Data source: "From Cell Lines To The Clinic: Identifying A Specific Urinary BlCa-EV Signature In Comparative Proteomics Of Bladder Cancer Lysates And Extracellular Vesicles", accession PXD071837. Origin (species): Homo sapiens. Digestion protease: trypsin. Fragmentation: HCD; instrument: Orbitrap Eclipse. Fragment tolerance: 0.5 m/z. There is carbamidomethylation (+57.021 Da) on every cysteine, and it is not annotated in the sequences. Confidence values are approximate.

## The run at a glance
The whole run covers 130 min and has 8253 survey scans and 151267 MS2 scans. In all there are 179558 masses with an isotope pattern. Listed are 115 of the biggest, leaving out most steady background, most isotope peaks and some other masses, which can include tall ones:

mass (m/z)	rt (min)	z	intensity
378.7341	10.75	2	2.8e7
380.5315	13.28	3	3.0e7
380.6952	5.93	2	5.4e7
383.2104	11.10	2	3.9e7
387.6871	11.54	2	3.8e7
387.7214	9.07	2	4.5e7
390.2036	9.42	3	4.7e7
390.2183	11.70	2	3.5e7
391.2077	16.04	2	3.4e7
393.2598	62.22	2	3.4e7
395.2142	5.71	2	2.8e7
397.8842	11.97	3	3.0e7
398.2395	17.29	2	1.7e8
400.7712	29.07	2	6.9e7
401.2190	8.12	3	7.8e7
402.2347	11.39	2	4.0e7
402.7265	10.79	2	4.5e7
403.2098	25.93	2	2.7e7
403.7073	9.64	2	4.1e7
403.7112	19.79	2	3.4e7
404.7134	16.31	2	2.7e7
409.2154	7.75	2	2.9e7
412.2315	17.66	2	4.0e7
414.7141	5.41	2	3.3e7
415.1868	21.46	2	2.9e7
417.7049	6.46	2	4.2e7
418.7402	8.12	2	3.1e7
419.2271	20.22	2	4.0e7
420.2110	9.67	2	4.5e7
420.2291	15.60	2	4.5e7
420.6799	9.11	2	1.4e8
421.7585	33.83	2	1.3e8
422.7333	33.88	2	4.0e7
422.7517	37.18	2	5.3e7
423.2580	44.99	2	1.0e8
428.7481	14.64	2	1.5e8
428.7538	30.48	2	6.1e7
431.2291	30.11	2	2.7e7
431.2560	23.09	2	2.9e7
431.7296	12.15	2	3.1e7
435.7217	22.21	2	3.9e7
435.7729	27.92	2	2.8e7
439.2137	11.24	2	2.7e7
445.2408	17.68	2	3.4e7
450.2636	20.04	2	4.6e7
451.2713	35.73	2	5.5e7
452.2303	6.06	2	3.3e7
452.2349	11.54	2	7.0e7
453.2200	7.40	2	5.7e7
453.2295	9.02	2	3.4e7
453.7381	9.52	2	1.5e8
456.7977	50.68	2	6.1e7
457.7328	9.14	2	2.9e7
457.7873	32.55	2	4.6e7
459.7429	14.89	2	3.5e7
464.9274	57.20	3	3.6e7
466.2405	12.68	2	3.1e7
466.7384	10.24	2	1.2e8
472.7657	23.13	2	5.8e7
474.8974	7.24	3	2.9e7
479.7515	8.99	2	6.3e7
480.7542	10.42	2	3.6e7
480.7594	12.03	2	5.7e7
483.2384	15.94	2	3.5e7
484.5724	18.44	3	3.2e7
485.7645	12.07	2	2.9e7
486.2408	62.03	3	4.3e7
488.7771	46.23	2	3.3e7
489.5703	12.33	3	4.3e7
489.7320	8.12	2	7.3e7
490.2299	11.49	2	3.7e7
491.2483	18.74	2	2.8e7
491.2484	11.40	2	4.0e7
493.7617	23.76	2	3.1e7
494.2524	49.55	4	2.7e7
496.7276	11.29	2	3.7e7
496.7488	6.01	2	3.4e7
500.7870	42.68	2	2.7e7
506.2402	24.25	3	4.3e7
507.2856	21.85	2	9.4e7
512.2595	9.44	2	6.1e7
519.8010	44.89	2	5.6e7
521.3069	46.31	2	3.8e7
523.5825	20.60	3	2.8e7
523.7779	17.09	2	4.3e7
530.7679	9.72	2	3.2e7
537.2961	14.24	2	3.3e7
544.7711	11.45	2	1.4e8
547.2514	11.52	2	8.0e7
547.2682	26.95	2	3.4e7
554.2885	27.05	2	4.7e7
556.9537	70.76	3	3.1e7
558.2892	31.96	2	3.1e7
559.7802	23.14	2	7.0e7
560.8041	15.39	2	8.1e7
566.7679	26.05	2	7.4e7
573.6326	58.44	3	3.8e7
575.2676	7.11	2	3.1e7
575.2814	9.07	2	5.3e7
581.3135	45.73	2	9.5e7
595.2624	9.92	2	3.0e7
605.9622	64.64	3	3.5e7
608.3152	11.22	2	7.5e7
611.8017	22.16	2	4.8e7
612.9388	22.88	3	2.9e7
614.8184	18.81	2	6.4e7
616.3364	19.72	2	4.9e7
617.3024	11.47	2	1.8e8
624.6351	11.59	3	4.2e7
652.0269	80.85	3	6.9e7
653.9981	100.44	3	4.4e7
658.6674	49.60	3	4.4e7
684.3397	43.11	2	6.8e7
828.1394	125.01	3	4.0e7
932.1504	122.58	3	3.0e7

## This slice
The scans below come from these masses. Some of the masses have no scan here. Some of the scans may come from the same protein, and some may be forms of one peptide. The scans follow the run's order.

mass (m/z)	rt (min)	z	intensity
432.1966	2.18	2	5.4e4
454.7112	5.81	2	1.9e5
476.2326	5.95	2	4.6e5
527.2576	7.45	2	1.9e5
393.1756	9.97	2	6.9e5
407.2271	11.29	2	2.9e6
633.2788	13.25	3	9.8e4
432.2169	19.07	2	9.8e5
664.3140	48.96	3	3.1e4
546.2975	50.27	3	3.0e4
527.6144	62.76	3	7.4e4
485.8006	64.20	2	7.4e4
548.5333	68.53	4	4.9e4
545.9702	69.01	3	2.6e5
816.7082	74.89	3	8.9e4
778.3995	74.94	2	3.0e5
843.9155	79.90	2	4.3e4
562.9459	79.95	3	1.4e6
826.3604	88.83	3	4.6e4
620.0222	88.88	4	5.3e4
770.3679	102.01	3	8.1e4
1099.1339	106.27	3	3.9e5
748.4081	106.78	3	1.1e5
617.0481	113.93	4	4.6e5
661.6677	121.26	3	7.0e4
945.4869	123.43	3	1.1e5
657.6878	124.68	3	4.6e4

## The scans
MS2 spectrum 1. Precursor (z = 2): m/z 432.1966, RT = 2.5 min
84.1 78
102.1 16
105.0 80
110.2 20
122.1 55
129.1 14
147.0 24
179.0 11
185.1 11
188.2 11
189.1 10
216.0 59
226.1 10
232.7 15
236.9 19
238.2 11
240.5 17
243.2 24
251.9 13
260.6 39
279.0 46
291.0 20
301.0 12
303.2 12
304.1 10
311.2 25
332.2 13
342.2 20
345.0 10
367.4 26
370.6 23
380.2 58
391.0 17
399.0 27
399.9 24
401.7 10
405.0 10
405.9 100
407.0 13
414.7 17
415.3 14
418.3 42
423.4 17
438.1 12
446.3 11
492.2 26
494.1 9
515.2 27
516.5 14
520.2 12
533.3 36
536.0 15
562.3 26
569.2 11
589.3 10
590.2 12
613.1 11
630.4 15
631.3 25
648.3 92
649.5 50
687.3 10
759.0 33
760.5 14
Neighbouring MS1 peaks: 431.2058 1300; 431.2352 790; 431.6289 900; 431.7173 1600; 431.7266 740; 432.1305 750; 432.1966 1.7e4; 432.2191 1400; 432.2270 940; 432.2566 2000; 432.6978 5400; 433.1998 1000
Explained peaks: y5 648.3 | b2 216.0 | y3 418.3 | y4 533.3 | y1 147.0 | precursor-H2O²⁺ 423.4 | y1-H2O 129.1 | a3 303.2 | a2 188.2 | b4 446.3
Proposed sequence: SQDDRDK
Est. probability: 90%
Source protein: Sodium/potassium-transporting ATPase subunit beta-3 (ATP1B3, P54709)

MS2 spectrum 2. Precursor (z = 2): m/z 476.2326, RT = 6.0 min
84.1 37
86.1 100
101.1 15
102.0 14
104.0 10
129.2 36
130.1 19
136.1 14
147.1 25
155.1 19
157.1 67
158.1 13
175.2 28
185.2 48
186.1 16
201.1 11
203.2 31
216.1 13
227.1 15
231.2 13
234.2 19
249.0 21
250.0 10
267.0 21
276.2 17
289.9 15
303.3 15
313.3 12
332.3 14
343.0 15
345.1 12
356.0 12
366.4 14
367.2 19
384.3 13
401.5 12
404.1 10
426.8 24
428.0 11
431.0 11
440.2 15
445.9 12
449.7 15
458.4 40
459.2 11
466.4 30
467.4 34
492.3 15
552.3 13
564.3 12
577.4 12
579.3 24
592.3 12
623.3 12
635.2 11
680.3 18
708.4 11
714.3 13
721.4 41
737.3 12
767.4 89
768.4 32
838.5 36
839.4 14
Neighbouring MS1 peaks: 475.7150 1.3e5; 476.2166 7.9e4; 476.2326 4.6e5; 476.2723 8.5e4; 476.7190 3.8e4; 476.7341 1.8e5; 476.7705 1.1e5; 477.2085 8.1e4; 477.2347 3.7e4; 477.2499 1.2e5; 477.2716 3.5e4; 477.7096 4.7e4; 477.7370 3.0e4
Explained peaks: y7 767.4 | a2 157.1 | b2 185.2 | y8 838.5 | y1-H2O 129.2 | precursor-H2O²⁺ 467.4 | y7 M+1 768.4 | y1 147.1 | y5 579.3 | y6 680.3 | y4 492.3 | y8 M+1 839.4 | y3 332.3 | y7²⁺ 384.3
Proposed sequence: LASTSCGQK
Est. probability: 99%
Source protein: Transforming acidic coiled-coil-containing protein 1 (TACC1, O75410)

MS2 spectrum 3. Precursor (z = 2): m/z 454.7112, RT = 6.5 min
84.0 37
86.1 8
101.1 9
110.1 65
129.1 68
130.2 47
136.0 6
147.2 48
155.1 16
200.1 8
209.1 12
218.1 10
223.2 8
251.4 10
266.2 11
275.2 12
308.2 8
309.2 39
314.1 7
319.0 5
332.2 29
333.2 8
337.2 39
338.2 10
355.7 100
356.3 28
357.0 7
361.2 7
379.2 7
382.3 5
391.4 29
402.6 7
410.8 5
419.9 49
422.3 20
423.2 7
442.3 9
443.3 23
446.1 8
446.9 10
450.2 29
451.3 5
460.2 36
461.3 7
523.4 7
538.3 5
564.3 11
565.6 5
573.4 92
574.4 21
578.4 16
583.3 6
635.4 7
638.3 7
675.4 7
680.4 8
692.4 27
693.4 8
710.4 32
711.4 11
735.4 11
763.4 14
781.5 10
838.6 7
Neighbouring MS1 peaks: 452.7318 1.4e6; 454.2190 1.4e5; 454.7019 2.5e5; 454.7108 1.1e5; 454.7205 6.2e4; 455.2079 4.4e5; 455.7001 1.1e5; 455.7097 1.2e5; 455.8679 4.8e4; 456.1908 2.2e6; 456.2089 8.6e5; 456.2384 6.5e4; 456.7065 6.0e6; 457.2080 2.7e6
Explained peaks: y1-H2O 129.1 | y1 147.2 | y4 450.2 | y5 578.4 | y7-NH3 763.4 | y2 218.1 | a1 101.1 | b4-NH3 442.3 | y2-H2O 200.1 | precursor-H2O²⁺ 446.1 | y6-H2O 675.4 | b3-NH3 314.1 | y4 M+1 451.3
Proposed sequence: QSDQMTAK
Est. probability: 99%
Source protein: BMP/retinoic acid-inducible neural-specific protein 1 (BRINP1, O60477)

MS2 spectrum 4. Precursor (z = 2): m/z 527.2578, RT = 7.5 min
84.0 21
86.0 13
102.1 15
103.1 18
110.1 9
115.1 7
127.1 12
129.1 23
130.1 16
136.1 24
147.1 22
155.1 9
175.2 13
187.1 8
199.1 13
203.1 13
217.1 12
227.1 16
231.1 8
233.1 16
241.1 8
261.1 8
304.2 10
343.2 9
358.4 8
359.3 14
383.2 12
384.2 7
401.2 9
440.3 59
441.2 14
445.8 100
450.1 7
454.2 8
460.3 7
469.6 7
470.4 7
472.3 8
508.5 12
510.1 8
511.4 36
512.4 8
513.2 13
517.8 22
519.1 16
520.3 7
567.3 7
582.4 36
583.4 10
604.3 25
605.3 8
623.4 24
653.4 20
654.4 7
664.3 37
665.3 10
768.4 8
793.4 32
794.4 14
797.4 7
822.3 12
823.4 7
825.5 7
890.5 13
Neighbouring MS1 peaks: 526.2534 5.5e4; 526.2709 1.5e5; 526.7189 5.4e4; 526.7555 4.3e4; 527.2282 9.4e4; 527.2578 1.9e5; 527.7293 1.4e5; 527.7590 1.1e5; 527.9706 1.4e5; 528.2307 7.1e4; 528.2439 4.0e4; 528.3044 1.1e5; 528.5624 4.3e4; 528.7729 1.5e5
Explained peaks: y4 440.3 | y6 582.4 | y5 511.4 | y7 653.4 | y4 M+1 441.2 | y1 175.2 | b6-H2O 383.2 | y6 M+1 583.4 | b6 401.2 | y3 343.2 | y5 M+1 512.4 | y8 768.4 | b7-H2O 454.2 | b7 472.3 | y11²⁺ 470.4 | b2 115.1 | y7 M+1 654.4 | y9 825.5
Proposed sequence: GGGGGDAAAPPAR
Est. probability: 99%
Source protein: Frizzled-8 (FZD8, Q9H461)

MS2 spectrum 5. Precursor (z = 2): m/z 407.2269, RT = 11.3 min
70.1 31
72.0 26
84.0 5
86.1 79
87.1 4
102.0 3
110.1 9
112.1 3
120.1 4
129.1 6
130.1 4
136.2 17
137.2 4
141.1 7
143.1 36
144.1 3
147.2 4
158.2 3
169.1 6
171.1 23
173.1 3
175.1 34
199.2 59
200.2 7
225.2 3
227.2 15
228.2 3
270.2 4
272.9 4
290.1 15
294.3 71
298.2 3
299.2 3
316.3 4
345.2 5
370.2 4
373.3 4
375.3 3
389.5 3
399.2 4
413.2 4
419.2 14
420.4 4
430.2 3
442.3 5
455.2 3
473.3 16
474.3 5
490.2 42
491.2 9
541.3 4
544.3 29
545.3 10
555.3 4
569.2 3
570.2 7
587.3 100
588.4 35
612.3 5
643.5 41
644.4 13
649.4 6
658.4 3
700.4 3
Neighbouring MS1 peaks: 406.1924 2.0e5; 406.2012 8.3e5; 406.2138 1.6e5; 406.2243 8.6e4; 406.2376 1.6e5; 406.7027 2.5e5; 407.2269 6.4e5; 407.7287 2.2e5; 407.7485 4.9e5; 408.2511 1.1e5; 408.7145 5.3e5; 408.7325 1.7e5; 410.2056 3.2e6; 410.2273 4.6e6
Explained peaks: y5 587.3 | y5²⁺ 294.3 | a2 199.2 | y4 490.2 | y5 M+1 588.4 | y1 175.1 | imm(P) 70.1 | y2 290.1 | b2 227.2 | y3 419.2 | y4 M+1 491.2 | y5-NH3 570.2 | y3 M+1 420.4 | y1-NH3 158.2 | y6 700.4 | y5-H2O 569.2
Proposed sequence: ILPAEDR
Est. probability: 98%
Source protein: PALM2-AKAP2 fusion protein (PALM2AKAP2, Q9Y2D5)

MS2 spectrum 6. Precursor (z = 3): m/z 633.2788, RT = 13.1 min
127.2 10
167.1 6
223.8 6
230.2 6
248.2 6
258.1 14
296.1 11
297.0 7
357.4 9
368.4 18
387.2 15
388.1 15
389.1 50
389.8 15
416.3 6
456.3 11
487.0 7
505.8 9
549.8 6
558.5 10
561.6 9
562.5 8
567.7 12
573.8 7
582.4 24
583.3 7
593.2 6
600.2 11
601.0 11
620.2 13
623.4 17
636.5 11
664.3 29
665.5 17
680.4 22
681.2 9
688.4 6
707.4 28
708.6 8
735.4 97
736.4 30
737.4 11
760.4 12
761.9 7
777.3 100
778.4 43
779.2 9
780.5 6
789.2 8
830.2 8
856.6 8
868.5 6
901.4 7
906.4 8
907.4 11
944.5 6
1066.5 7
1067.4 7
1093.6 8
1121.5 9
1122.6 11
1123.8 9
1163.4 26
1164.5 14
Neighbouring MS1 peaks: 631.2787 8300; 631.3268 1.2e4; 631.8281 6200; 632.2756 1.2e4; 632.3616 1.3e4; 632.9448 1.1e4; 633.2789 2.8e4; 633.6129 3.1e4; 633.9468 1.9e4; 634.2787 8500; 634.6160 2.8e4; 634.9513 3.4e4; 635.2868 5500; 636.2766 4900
Explained peaks: y6 777.3 | b9 735.4 | y6²⁺ 389.1 | y6 M+1 778.4 | b9 M+1 736.4 | b8 664.3 | y9 1163.4 | y9²⁺ 582.4 | y5 680.4 | b9²⁺ 368.4 | y4 623.4 | y9 M+1 1164.5 | a8 636.5 | b12 1121.5 | b12²⁺ 561.6 | y5 M+1 681.2 | y7 906.4 | y8 1066.5 | b7 593.2
Proposed sequence: ARPPGGGAAPCEPGCQCR
Est. probability: 90%
Source protein: Frizzled-8 (FZD8, Q9H461)

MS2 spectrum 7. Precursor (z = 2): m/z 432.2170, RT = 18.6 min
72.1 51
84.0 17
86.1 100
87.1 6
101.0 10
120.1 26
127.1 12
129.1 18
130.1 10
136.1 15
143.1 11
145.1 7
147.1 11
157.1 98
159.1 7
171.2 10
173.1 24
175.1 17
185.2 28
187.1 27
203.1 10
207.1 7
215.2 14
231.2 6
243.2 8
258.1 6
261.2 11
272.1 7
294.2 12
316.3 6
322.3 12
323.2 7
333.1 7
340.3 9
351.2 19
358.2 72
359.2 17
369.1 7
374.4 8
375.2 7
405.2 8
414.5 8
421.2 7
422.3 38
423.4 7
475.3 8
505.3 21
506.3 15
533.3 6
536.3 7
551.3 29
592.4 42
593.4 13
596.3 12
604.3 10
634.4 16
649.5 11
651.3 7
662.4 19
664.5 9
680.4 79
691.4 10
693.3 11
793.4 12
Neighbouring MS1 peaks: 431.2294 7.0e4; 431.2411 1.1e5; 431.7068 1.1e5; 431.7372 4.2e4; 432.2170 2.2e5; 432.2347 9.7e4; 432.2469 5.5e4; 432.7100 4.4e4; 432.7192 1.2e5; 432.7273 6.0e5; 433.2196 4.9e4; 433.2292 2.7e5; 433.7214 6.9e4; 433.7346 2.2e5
Explained peaks: y4 358.2 | imm(V) 72.1 | y6 592.4 | y2-NH3 187.1 | imm(F) 120.1 | b2 173.1 | y5 505.3 | y1-H2O 129.1 | y6 M+1 593.4 | y1 147.1 | y3 261.2 | y7 691.4 | y3-H2O 243.2 | b3 272.1 | a2 145.1
Proposed sequence: GDVSFPGGK
Est. probability: 99%
Source protein: Mitochondrial coenzyme A diphosphatase NUDT8 (NUDT8, Q8WV74)

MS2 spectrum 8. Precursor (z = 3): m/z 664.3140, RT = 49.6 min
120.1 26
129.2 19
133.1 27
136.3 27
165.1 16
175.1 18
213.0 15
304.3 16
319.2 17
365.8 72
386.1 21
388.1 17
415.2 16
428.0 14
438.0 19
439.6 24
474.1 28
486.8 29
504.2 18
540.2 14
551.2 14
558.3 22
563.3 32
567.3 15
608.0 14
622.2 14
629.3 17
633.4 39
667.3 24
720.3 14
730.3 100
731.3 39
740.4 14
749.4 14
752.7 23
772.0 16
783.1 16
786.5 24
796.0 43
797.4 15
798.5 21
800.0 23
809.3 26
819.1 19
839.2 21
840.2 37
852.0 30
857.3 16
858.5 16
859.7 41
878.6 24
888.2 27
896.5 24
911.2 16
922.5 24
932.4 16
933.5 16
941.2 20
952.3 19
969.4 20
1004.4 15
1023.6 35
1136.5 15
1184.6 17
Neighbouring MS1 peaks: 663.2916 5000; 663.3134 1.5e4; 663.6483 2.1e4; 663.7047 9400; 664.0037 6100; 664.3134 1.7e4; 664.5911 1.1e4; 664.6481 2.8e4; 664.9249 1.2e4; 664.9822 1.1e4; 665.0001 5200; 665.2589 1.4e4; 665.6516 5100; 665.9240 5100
Explained peaks: y6 730.3 | y6²⁺ 365.8 | y7 859.7 | y5 633.4 | y6 M+1 731.3 | imm(F) 120.1 | y1 175.1 | b5 629.3 | y3-H2O 415.2 | b7 857.3 | y2 304.3 | b8 1004.4 | b6-H2O 740.4
Proposed sequence: EEIKEEVFQEPAEEER
Est. probability: 90%
Source protein: RNA-binding protein 27 (RBM27, Q9P2N5)

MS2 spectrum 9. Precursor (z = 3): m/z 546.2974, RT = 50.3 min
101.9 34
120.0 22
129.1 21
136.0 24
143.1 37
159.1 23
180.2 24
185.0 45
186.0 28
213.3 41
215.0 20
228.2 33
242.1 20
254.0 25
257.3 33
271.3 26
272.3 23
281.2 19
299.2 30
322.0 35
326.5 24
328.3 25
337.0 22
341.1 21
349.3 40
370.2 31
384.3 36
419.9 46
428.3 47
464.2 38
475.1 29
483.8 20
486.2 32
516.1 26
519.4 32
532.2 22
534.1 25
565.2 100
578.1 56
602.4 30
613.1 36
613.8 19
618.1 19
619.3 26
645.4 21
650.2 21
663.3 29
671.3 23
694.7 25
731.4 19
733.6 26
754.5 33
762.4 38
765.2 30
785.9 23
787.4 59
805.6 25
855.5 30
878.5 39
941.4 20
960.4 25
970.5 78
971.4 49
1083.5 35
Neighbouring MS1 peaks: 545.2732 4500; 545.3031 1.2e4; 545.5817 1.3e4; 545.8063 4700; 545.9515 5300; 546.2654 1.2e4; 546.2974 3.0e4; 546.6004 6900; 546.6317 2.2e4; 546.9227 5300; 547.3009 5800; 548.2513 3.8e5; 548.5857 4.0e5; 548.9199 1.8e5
Explained peaks: y8 970.5 | y10²⁺ 578.1 | y8 M+1 971.4 | y7²⁺ 428.3 | y15²⁺ 762.4 | a2 143.1 | y9 1083.5 | b3 228.2 | y8²⁺ 486.2 | b4 299.2 | y7 855.5 | a4 271.3 | y5²⁺ 328.3 | b4-H2O 281.2 | y11²⁺ 613.8
Proposed sequence: LGGAIAAIN[+0.9840]SIQHNTR
Est. probability: 98%
Source protein: Glycosyltransferase 8 domain-containing protein 1 (GLT8D1, Q68CQ7)

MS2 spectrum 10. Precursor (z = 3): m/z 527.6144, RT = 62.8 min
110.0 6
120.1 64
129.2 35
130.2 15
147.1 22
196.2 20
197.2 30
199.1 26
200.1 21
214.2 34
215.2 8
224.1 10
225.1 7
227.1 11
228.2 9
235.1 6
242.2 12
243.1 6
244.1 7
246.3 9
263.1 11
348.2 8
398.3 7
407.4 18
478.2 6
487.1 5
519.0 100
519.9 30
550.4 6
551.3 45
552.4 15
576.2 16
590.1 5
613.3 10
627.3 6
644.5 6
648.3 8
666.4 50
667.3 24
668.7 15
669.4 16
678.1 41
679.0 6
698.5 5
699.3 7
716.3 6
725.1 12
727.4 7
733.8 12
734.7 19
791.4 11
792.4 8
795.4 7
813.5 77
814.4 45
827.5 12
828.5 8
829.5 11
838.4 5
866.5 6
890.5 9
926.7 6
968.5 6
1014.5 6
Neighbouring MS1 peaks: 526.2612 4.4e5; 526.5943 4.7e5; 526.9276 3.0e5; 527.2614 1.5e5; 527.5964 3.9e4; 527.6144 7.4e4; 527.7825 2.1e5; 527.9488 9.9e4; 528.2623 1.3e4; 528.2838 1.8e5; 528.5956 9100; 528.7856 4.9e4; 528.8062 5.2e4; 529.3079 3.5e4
Explained peaks: b11²⁺ 519.0 | y9 813.5 | y9 M+1 814.4 | y1-H2O 129.2 | y1 147.1 | y9²⁺ 407.4 | b13²⁺ or y12²⁺ 576.2 | y14²⁺ 669.4 | b15²⁺ 668.7 | y2 246.3 | b3 244.1 | y9-H2O 795.4 | y9-H2O²⁺ 398.3 | y10 926.7 | a7 627.3 | y8 716.3 | y5 487.1
Proposed sequence: GEGSVQPLPTAGGPSVK
Est. probability: 98%
Source protein: Rho GTPase-activating protein 33 (ARHGAP33, O14559)

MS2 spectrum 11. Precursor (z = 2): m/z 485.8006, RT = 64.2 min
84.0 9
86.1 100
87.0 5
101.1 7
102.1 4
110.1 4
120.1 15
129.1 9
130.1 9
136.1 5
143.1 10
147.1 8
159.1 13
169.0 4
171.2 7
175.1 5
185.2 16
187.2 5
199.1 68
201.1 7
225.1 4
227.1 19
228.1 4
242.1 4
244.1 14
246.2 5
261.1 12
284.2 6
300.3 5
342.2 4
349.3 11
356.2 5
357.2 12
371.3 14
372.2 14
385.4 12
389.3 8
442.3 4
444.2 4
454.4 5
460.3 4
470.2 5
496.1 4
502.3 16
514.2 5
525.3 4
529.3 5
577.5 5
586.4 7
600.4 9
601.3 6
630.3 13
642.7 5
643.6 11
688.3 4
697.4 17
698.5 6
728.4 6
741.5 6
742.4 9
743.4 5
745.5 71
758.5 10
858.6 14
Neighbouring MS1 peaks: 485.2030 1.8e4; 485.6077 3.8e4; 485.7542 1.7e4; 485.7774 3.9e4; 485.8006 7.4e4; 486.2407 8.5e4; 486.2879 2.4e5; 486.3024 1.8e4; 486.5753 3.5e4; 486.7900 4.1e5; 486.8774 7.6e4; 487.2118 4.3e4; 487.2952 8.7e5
Explained peaks: a7 697.4 | b3 371.3 | y1-H2O 129.1 | y6 600.4 | y1 147.1 | y7 728.4 | y5 529.3 | y2 246.2 | b4 442.3 | b2-H2O 225.1
Proposed sequence: LEQAVLAVK
Est. probability: 98%
Source protein: RING finger protein 207 (RNF207, Q6ZRF8)

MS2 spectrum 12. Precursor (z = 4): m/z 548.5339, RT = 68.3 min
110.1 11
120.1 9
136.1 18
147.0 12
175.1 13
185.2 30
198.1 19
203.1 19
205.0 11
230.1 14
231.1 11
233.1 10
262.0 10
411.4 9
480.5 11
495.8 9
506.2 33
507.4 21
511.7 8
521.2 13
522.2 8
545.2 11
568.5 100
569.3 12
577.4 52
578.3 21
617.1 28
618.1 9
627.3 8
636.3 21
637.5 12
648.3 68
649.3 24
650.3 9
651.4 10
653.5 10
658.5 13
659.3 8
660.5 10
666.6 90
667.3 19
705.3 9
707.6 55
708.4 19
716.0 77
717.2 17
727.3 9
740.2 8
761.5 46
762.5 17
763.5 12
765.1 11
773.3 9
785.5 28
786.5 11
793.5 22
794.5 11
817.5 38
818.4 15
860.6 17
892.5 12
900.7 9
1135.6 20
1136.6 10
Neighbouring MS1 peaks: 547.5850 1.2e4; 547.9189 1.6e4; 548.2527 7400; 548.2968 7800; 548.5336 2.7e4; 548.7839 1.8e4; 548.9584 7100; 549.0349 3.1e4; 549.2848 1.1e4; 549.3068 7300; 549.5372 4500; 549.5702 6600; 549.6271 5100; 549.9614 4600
Explained peaks: b10²⁺ 568.5 | b12²⁺ 666.6 | b13²⁺ 716.0 | y6 648.3 | y5 577.4 | y7 761.5 | y4 506.2 | b11²⁺ 617.1 | y6 M+1 649.3 | y5 M+1 578.3 | b6 636.3 | b10 1135.6 | y7 M+1 762.5 | y8 860.6 | y1 175.1 | y9²⁺ 480.5 | imm(H) 110.1 | b10 M+1 1136.6 | b9²⁺ 511.7
Proposed sequence: HAVDGRQEEIPVVIAASEDR
Est. probability: 99%
Source protein: Glycosyltransferase 8 domain-containing protein 1 (GLT8D1, Q68CQ7)

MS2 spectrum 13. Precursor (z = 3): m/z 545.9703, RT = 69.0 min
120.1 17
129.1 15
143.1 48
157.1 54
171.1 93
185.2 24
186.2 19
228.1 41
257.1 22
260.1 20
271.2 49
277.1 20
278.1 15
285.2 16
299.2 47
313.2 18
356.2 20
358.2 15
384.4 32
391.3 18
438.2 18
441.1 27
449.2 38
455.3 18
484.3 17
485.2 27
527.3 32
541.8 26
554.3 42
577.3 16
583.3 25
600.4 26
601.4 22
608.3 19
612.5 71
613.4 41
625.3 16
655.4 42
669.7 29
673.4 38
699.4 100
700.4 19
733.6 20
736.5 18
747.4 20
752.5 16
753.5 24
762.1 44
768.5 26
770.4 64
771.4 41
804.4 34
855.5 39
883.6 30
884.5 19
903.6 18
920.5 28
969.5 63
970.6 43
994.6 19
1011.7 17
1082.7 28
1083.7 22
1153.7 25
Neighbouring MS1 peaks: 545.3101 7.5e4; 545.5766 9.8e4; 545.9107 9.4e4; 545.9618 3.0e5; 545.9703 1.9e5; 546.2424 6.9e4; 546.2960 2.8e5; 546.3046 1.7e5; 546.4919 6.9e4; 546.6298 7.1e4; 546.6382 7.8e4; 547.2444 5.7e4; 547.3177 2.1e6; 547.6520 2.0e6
Against scan 9, the neutral mass is about 0.98 Da lighter. Recurring here: that scan's b3, b4, y7 and y15²⁺.
Explained peaks: b2 171.1 | y8 969.5 | y1-H2O 157.1 | a2 143.1 | b4 299.2 | y15²⁺ 762.1 | y8 M+1 970.6 | b7 554.3 | y5 655.4 | b3 228.1 | y7 855.5 | y4 527.3 | y12²⁺ 669.7 | y9 1082.7 | y8²⁺ 485.2 | y9²⁺ 541.8 | y6 768.5 | y10 1153.7 | y9 M+1 1083.7 | y14²⁺ 733.6 | b9²⁺ 391.3 | y10²⁺ 577.3
Proposed sequence: LGGAIAAINSIQHNTR
Est. probability: 99%
Source protein: Glycosyltransferase 8 domain-containing protein 1 (GLT8D1, Q68CQ7)

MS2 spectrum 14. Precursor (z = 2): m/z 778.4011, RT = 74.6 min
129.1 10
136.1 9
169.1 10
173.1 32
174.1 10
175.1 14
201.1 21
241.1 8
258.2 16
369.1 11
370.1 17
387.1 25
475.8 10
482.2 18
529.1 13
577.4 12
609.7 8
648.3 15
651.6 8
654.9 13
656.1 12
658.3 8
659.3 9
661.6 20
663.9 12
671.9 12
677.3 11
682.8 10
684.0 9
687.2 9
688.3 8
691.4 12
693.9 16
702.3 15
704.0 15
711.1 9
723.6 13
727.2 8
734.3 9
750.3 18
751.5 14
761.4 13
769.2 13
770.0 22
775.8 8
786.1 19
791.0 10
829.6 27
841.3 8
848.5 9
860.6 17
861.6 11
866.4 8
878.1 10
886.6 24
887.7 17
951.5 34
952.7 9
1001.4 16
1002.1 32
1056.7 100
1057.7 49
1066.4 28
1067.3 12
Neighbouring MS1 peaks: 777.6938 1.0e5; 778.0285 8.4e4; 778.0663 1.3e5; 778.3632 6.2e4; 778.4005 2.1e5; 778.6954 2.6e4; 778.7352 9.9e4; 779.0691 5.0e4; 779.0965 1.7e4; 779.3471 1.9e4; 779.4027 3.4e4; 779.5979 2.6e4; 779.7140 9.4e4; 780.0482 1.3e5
Compared with scan 12, the neutral mass is about 635.32 Da lighter. Shared peaks include that scan's y1, y5, y6, y7 and y8.
Explained peaks: y10 1056.7 | y10 M+1 1057.7 | b3 387.1 | b4-H2O 482.2 | y8 860.6 | b3-NH3 370.1 | b2 258.2 | y6 648.3 | y1 175.1 | y10²⁺ 529.1 | y7 761.4 | y5 577.4 | b3-H2O 369.1 | y8 M+1 861.6 | b2-NH3 241.1
Proposed sequence: QEEIPVVIAASEDR
Est. probability: 99%
Source protein: Glycosyltransferase 8 domain-containing protein 1 (GLT8D1, Q68CQ7)

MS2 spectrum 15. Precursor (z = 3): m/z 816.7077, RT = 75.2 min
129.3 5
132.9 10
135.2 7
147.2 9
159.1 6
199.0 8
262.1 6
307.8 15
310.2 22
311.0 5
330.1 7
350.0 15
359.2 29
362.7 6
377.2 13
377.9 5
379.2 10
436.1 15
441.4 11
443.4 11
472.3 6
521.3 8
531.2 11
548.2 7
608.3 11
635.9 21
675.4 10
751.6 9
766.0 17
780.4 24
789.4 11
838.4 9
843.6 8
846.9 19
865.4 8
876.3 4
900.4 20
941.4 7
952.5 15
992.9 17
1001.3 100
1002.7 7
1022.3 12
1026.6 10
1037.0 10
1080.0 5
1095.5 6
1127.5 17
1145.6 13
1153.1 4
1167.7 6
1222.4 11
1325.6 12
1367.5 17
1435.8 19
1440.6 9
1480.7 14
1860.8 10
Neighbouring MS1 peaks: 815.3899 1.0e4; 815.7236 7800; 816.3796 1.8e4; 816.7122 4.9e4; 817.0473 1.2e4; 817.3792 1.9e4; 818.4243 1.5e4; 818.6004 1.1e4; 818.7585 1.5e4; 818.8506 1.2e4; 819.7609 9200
Explained peaks: y17²⁺ 1001.3 | b3-H2O 359.2 | y2 310.2 | b9-H2O 900.4 | y12²⁺ 766.0 | y16²⁺ 952.5 | b3 377.2 | y9²⁺ 531.2 | y18²⁺ 1037.0 | y1 147.2 | y4 521.3 | imm(W) 159.1 | a2 262.1 | y19²⁺ 1080.0 | y1-H2O 129.3
Proposed sequence: CESAPGCGVWQRPVIDN[+0.9840]PNYK
Est. probability: 80%
Next best: CESAPGCGVWQRPVIDNPN[+0.9840]YK (confidence 15%)
The peaks do not settle the modification site.
Source protein: Calnexin (CANX, P27824)

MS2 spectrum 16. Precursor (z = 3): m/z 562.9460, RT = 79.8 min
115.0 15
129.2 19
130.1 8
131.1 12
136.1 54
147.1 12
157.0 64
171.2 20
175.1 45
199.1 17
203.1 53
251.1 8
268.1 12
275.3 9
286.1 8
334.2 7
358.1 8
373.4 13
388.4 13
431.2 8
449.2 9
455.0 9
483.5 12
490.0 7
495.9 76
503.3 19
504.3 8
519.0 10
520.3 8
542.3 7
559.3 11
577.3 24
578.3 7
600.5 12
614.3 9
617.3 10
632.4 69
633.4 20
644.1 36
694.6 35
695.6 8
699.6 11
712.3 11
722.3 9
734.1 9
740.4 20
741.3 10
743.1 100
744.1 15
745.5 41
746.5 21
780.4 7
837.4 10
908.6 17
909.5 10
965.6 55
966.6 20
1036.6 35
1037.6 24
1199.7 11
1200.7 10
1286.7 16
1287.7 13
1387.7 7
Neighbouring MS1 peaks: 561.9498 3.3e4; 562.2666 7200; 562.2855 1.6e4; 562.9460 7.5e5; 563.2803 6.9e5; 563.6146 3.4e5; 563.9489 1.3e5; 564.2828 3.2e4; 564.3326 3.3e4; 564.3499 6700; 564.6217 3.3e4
Explained peaks: y13²⁺ 743.1 | y13³⁺ 495.9 | y5 632.4 | y8 965.6 | imm(Y) 136.1 | b2 203.1 | a2 175.1 | y6 745.5 | y11²⁺ 644.1 | y12²⁺ 694.6 | y9 1036.6 | y9 M+1 1037.6 | y6 M+1 746.5 | y8 M+1 966.6 | y5 M+1 633.4 | y1-H2O 129.2 | y4 503.3 | y7 908.6 | y11 1286.7 | y11 M+1 1287.7 | y3 388.4 | y6²⁺ 373.4 | y10²⁺ 600.5 | y8²⁺ 483.5 | y1 147.1 | y10 1199.7 | y10 M+1 1200.7 | y7 M+1 909.5 | y9²⁺ 519.0 | y2 275.3 | b7 722.3 | y13-H2O²⁺ 734.1 | y7²⁺ 455.0 | y5-H2O 614.3 | y4 M+1 504.3 | y12 1387.7
Proposed sequence: SDPTSYAGYIEDLKK
Est. probability: 99%
Source protein: Sodium/potassium-transporting ATPase subunit beta-3 (ATP1B3, P54709)

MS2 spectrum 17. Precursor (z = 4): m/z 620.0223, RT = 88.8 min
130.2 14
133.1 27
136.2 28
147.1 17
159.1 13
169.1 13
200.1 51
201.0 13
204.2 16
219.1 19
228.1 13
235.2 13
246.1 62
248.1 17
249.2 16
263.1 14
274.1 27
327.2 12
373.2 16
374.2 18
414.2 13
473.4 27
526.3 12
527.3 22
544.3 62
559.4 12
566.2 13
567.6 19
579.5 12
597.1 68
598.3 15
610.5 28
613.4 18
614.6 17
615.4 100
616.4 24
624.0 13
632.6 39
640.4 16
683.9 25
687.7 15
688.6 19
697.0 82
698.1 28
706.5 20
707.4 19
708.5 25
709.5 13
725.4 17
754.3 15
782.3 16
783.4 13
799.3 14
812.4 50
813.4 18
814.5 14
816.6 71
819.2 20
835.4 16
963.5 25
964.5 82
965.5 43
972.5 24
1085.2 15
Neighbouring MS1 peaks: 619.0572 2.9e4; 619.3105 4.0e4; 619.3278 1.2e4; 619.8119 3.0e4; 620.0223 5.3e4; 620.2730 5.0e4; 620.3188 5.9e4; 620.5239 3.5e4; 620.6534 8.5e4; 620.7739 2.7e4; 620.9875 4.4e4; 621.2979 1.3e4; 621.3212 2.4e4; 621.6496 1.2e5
Explained peaks: b13²⁺ 697.0 | b11²⁺ 597.1 | y6 812.4 | b12²⁺ 632.6 | imm(Y) 136.2 | y7 972.5 | y6 M+1 813.4 | y2 248.1 | y5 725.4 | y1 147.1 | b8 799.3 | imm(W) 159.1
Proposed sequence: DGSPAHPHFMDAELCSQYWTK
Est. probability: 99%
Source protein: Mitochondrial genome maintenance exonuclease 1 (MGME1, Q9BQP7)

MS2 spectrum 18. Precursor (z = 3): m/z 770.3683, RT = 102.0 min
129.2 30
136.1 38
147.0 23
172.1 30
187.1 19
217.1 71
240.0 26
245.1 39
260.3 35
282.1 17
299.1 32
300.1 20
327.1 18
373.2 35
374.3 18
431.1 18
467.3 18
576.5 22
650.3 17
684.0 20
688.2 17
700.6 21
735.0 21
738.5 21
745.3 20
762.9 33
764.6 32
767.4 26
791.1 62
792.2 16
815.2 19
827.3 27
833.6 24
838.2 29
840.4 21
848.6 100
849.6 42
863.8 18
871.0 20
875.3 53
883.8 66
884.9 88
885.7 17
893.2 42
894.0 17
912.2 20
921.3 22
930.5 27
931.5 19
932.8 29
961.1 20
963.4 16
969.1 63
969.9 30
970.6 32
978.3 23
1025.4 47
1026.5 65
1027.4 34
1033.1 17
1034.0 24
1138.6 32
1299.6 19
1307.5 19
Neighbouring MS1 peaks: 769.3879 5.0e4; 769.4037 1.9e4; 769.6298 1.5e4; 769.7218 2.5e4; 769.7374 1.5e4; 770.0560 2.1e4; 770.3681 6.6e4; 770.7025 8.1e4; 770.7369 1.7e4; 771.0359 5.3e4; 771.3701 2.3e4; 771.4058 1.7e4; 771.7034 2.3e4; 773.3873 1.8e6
Explained peaks: y14²⁺ 848.6 | a2 217.1 | y15²⁺ 883.8 | y17²⁺ or b17²⁺ 969.1 | y13²⁺ 791.1 | b18²⁺ 1025.4 | b2 245.1 | imm(Y) 136.1 | b3 373.2 | y2 260.3 | y12²⁺ 762.9 | y9 1138.6 | precursor-H2O³⁺ 764.6 | y1-H2O 129.2 | y7 930.5 | y6 767.4 | y1 147.0 | y7 M+1 931.5 | y3²⁺ or b3²⁺ 187.1 | y18²⁺ 1033.1
Proposed sequence: MLQGLANGPQ[+0.9840]CAHYCFSLLK
Est. probability: 50%
Next best: MLQGLAN[+0.9840]GPQCAHYCFSLLK (confidence 20%)
The peaks do not settle the modification site.
Source protein: Nuclear pore complex protein Nup205 (NUP205, Q92621), if the peptide is right

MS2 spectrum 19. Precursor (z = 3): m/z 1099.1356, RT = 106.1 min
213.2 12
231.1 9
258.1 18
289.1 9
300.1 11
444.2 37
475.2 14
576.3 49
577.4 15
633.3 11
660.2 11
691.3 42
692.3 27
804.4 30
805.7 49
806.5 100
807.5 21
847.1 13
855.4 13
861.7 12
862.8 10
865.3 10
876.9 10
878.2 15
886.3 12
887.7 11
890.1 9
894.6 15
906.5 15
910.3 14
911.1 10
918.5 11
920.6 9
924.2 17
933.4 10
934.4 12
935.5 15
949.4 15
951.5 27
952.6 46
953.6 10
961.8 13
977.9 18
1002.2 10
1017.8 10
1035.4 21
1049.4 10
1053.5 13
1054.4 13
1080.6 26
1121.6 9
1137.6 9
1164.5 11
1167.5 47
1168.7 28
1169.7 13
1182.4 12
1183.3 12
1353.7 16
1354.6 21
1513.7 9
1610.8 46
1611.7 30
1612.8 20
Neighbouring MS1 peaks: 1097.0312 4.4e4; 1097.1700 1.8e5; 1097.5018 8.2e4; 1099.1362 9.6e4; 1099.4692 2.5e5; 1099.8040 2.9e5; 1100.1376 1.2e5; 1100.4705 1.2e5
Explained peaks: y13²⁺ or b7 805.7 | y4 576.3 | y9 1167.5 | b8 952.6 | y13 1610.8 | y5 691.3 | y6 804.4 | y13 M+1 1611.7 | y9 M+1 1168.7 | y7 951.5 | y8 1080.6 | y11 1353.7 | y4 M+1 577.4 | y3 475.2 | b9 1053.5 | b8-H2O or y7-NH3 934.4 | b10 1182.4 | b2 213.2 | b3 300.1 | b8 M+1 953.6 | y12 1513.7 | y2 or y4²⁺ 289.1
Proposed sequence: LVSDCTEFTETECLPCGESEFLDTWNR
Est. probability: 99%
Source protein: Tumor necrosis factor receptor superfamily member 5 (CD40, P25942)

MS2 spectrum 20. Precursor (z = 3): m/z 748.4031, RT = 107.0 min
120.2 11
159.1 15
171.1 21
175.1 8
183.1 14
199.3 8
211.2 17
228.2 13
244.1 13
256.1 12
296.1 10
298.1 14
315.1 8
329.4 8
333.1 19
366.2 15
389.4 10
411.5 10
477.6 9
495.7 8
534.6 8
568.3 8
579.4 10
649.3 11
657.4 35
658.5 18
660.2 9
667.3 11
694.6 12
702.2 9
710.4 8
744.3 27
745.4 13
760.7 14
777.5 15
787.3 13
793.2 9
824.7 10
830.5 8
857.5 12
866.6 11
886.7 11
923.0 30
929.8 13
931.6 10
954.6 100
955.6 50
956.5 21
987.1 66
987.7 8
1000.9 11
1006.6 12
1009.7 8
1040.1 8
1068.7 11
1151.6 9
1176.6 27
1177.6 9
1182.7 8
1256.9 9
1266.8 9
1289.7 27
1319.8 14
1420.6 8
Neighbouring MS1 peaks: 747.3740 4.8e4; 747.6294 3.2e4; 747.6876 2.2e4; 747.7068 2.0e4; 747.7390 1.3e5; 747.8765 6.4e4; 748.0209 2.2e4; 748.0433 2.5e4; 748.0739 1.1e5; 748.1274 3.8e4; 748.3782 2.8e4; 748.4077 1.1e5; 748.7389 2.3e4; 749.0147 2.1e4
Explained peaks: b11 954.6 | b11 M+1 955.6 | y19²⁺ 923.0 | y12 1176.6 | y13 1289.7 | y3 333.1 | b3 244.1 | y21²⁺ 1000.9 | y14²⁺ 702.2 | y12 M+1 1177.6 | y1 175.1 | y17²⁺ 830.5 | y3-H2O 315.1
Proposed sequence: VGSPGDAGLSIIGPRGPPGQPGTR
Est. probability: 90%
Next best: NEALWHPTLNLPLSPQGTVR (confidence 5%)
The evidence is split between these peptides.
Source protein: Collagen alpha-1(XIII) chain (COL13A1, Q5TAT6)

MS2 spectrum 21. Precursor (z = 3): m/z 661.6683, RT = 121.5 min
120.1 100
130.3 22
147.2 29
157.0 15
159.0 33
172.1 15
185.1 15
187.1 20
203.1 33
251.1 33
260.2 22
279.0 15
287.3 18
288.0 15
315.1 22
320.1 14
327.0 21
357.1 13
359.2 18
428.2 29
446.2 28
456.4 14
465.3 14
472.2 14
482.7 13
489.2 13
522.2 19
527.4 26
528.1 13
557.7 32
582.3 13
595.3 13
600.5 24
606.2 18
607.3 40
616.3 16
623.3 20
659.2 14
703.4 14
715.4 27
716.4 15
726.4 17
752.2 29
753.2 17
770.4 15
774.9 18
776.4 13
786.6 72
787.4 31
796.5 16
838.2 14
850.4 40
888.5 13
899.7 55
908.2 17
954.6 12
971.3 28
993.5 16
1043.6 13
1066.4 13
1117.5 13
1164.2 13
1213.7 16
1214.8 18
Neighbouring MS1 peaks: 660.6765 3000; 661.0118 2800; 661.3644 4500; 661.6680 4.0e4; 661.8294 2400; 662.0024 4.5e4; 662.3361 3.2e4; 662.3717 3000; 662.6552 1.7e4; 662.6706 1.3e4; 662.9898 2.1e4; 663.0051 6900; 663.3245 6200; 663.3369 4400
Explained peaks: imm(F) 120.1 | y7 786.6 | y8 899.7 | y11²⁺ 607.3 | imm(W) 159.0 | a2 251.1 | y7 M+1 787.4 | y1 147.2 | y6 715.4 | y5 600.5 | y2 260.2 | b5 623.3 | b4 522.2 | y3 359.2 | y11 1213.7 | b6 770.4 | y6 M+1 716.4 | b2 279.0 | b3 465.3 | a5 595.3 | y5-H2O 582.3
Proposed sequence: FMWGTFPGCLADQLVLK
Est. probability: 99%
Source protein: Small ribosomal subunit protein uS3m (MRPS24, Q96EL2)

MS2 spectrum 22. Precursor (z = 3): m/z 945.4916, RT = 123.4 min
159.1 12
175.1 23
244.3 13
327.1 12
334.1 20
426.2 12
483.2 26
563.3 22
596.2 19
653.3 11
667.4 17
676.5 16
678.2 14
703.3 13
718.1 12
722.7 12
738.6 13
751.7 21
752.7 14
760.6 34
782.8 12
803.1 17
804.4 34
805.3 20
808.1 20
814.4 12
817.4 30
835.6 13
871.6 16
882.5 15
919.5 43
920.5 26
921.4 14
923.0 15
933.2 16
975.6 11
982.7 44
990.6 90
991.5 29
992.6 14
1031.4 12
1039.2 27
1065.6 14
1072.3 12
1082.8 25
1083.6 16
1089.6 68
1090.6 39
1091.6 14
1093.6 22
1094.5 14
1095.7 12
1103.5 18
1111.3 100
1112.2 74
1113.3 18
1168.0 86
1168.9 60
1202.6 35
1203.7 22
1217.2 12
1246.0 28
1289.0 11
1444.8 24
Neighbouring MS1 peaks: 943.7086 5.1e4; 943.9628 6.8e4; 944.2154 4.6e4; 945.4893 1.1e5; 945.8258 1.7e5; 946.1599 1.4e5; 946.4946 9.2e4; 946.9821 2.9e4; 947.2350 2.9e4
Explained peaks: none
Proposed sequence: unassigned

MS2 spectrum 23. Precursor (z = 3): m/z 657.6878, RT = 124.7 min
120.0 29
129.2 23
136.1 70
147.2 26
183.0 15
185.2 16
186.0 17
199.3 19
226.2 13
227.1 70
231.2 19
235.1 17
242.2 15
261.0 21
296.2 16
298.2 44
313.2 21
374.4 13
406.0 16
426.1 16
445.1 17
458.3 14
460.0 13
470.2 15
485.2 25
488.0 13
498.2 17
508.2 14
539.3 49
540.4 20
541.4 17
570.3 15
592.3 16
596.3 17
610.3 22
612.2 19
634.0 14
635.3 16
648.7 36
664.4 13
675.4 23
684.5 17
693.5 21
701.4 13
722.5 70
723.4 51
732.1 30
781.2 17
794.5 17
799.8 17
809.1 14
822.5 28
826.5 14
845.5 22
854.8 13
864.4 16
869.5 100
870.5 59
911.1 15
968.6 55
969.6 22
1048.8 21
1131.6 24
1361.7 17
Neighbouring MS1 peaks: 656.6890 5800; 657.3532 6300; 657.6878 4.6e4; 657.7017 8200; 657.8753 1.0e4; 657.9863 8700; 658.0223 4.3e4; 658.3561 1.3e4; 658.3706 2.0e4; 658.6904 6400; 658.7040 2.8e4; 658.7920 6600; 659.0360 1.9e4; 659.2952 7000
Explained peaks: y7 869.5 | b2 227.1 | imm(Y) 136.1 | y6 722.5 | y7 M+1 870.5 | y8 968.6 | b5 539.3 | b3 298.2 | imm(F) 120.0 | b8-H2O 822.5 | y1 147.2 | y9 1131.6 | y1-H2O 129.2 | y8 M+1 969.6 | b6 610.3 | b5 M+1 540.4 | b14²⁺ 799.8 | y11 1361.7 | y5 635.3 | b6-H2O 592.3 | y2-H2O 242.2
Proposed sequence: [+42.0106]-AIAQLATEYVFSDFLLK
Est. probability: 99%
Source protein: Pannexin-1 (PANX1, Q96RD7)

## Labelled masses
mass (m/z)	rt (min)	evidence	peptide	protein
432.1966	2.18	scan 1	SQDDRDK	ATP1B3
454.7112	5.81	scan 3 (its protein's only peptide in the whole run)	QSDQMTAK	BRINP1 (rests on one peptide)
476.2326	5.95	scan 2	LASTSCGQK	TACC1
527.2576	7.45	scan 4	GGGGGDAAAPPAR	FZD8
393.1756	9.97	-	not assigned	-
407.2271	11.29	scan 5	ILPAEDR	PALM2AKAP2
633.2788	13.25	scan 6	ARPPGGGAAPCEPGCQCR	FZD8
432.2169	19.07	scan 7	GDVSFPGGK	NUDT8
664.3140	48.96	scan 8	EEIKEEVFQEPAEEER	RBM27
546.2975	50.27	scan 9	LGGAIAAIN[+0.9840]SIQHNTR	GLT8D1
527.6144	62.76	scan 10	GEGSVQPLPTAGGPSVK	ARHGAP33
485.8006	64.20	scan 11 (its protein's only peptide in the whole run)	LEQAVLAVK	RNF207 (rests on one peptide)
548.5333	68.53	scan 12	HAVDGRQEEIPVVIAASEDR	GLT8D1
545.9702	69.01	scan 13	LGGAIAAINSIQHNTR	GLT8D1
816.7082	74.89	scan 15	CESAPGCGVWQRPVIDN[+0.9840]PNYK (site uncertain)	CANX
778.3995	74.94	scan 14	QEEIPVVIAASEDR	GLT8D1
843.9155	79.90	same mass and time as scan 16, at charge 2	SDPTSYAGYIEDLKK	ATP1B3
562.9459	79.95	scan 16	SDPTSYAGYIEDLKK	ATP1B3
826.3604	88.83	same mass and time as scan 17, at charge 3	DGSPAHPHFMDAELCSQYWTK	MGME1
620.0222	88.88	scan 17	DGSPAHPHFMDAELCSQYWTK	MGME1
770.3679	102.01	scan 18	MLQGLANGPQ[+0.9840]CAHYCFSLLK (uncertain)	NUP205, if the peptide is right
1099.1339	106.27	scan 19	LVSDCTEFTETECLPCGESEFLDTWNR	CD40
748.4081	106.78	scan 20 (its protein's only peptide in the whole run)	VGSPGDAGLSIIGPRGPPGQPGTR	COL13A1 (rests on one peptide)
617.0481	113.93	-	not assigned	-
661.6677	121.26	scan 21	FMWGTFPGCLADQLVLK	MRPS24
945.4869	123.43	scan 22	not assigned	-
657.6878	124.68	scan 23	[+42.0106]-AIAQLATEYVFSDFLLK	PANX1

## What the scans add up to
- Scans 1 and 16: 2 peptides of Sodium/potassium-transporting ATPase subunit beta-3 (ATP1B3, P54709). These scans cover residues 98-112 and 260-266 of its 279 residues.
- Scans 4 and 6: 2 peptides of Frizzled-8 (FZD8, Q9H461). These scans cover residues 198-210 and 218-235 of its 694 residues.
- Scans 9, 12, 13 and 14: 3 peptides of Glycosyltransferase 8 domain-containing protein 1 (GLT8D1, Q68CQ7). These scans cover residues 57-92 of its 371 residues.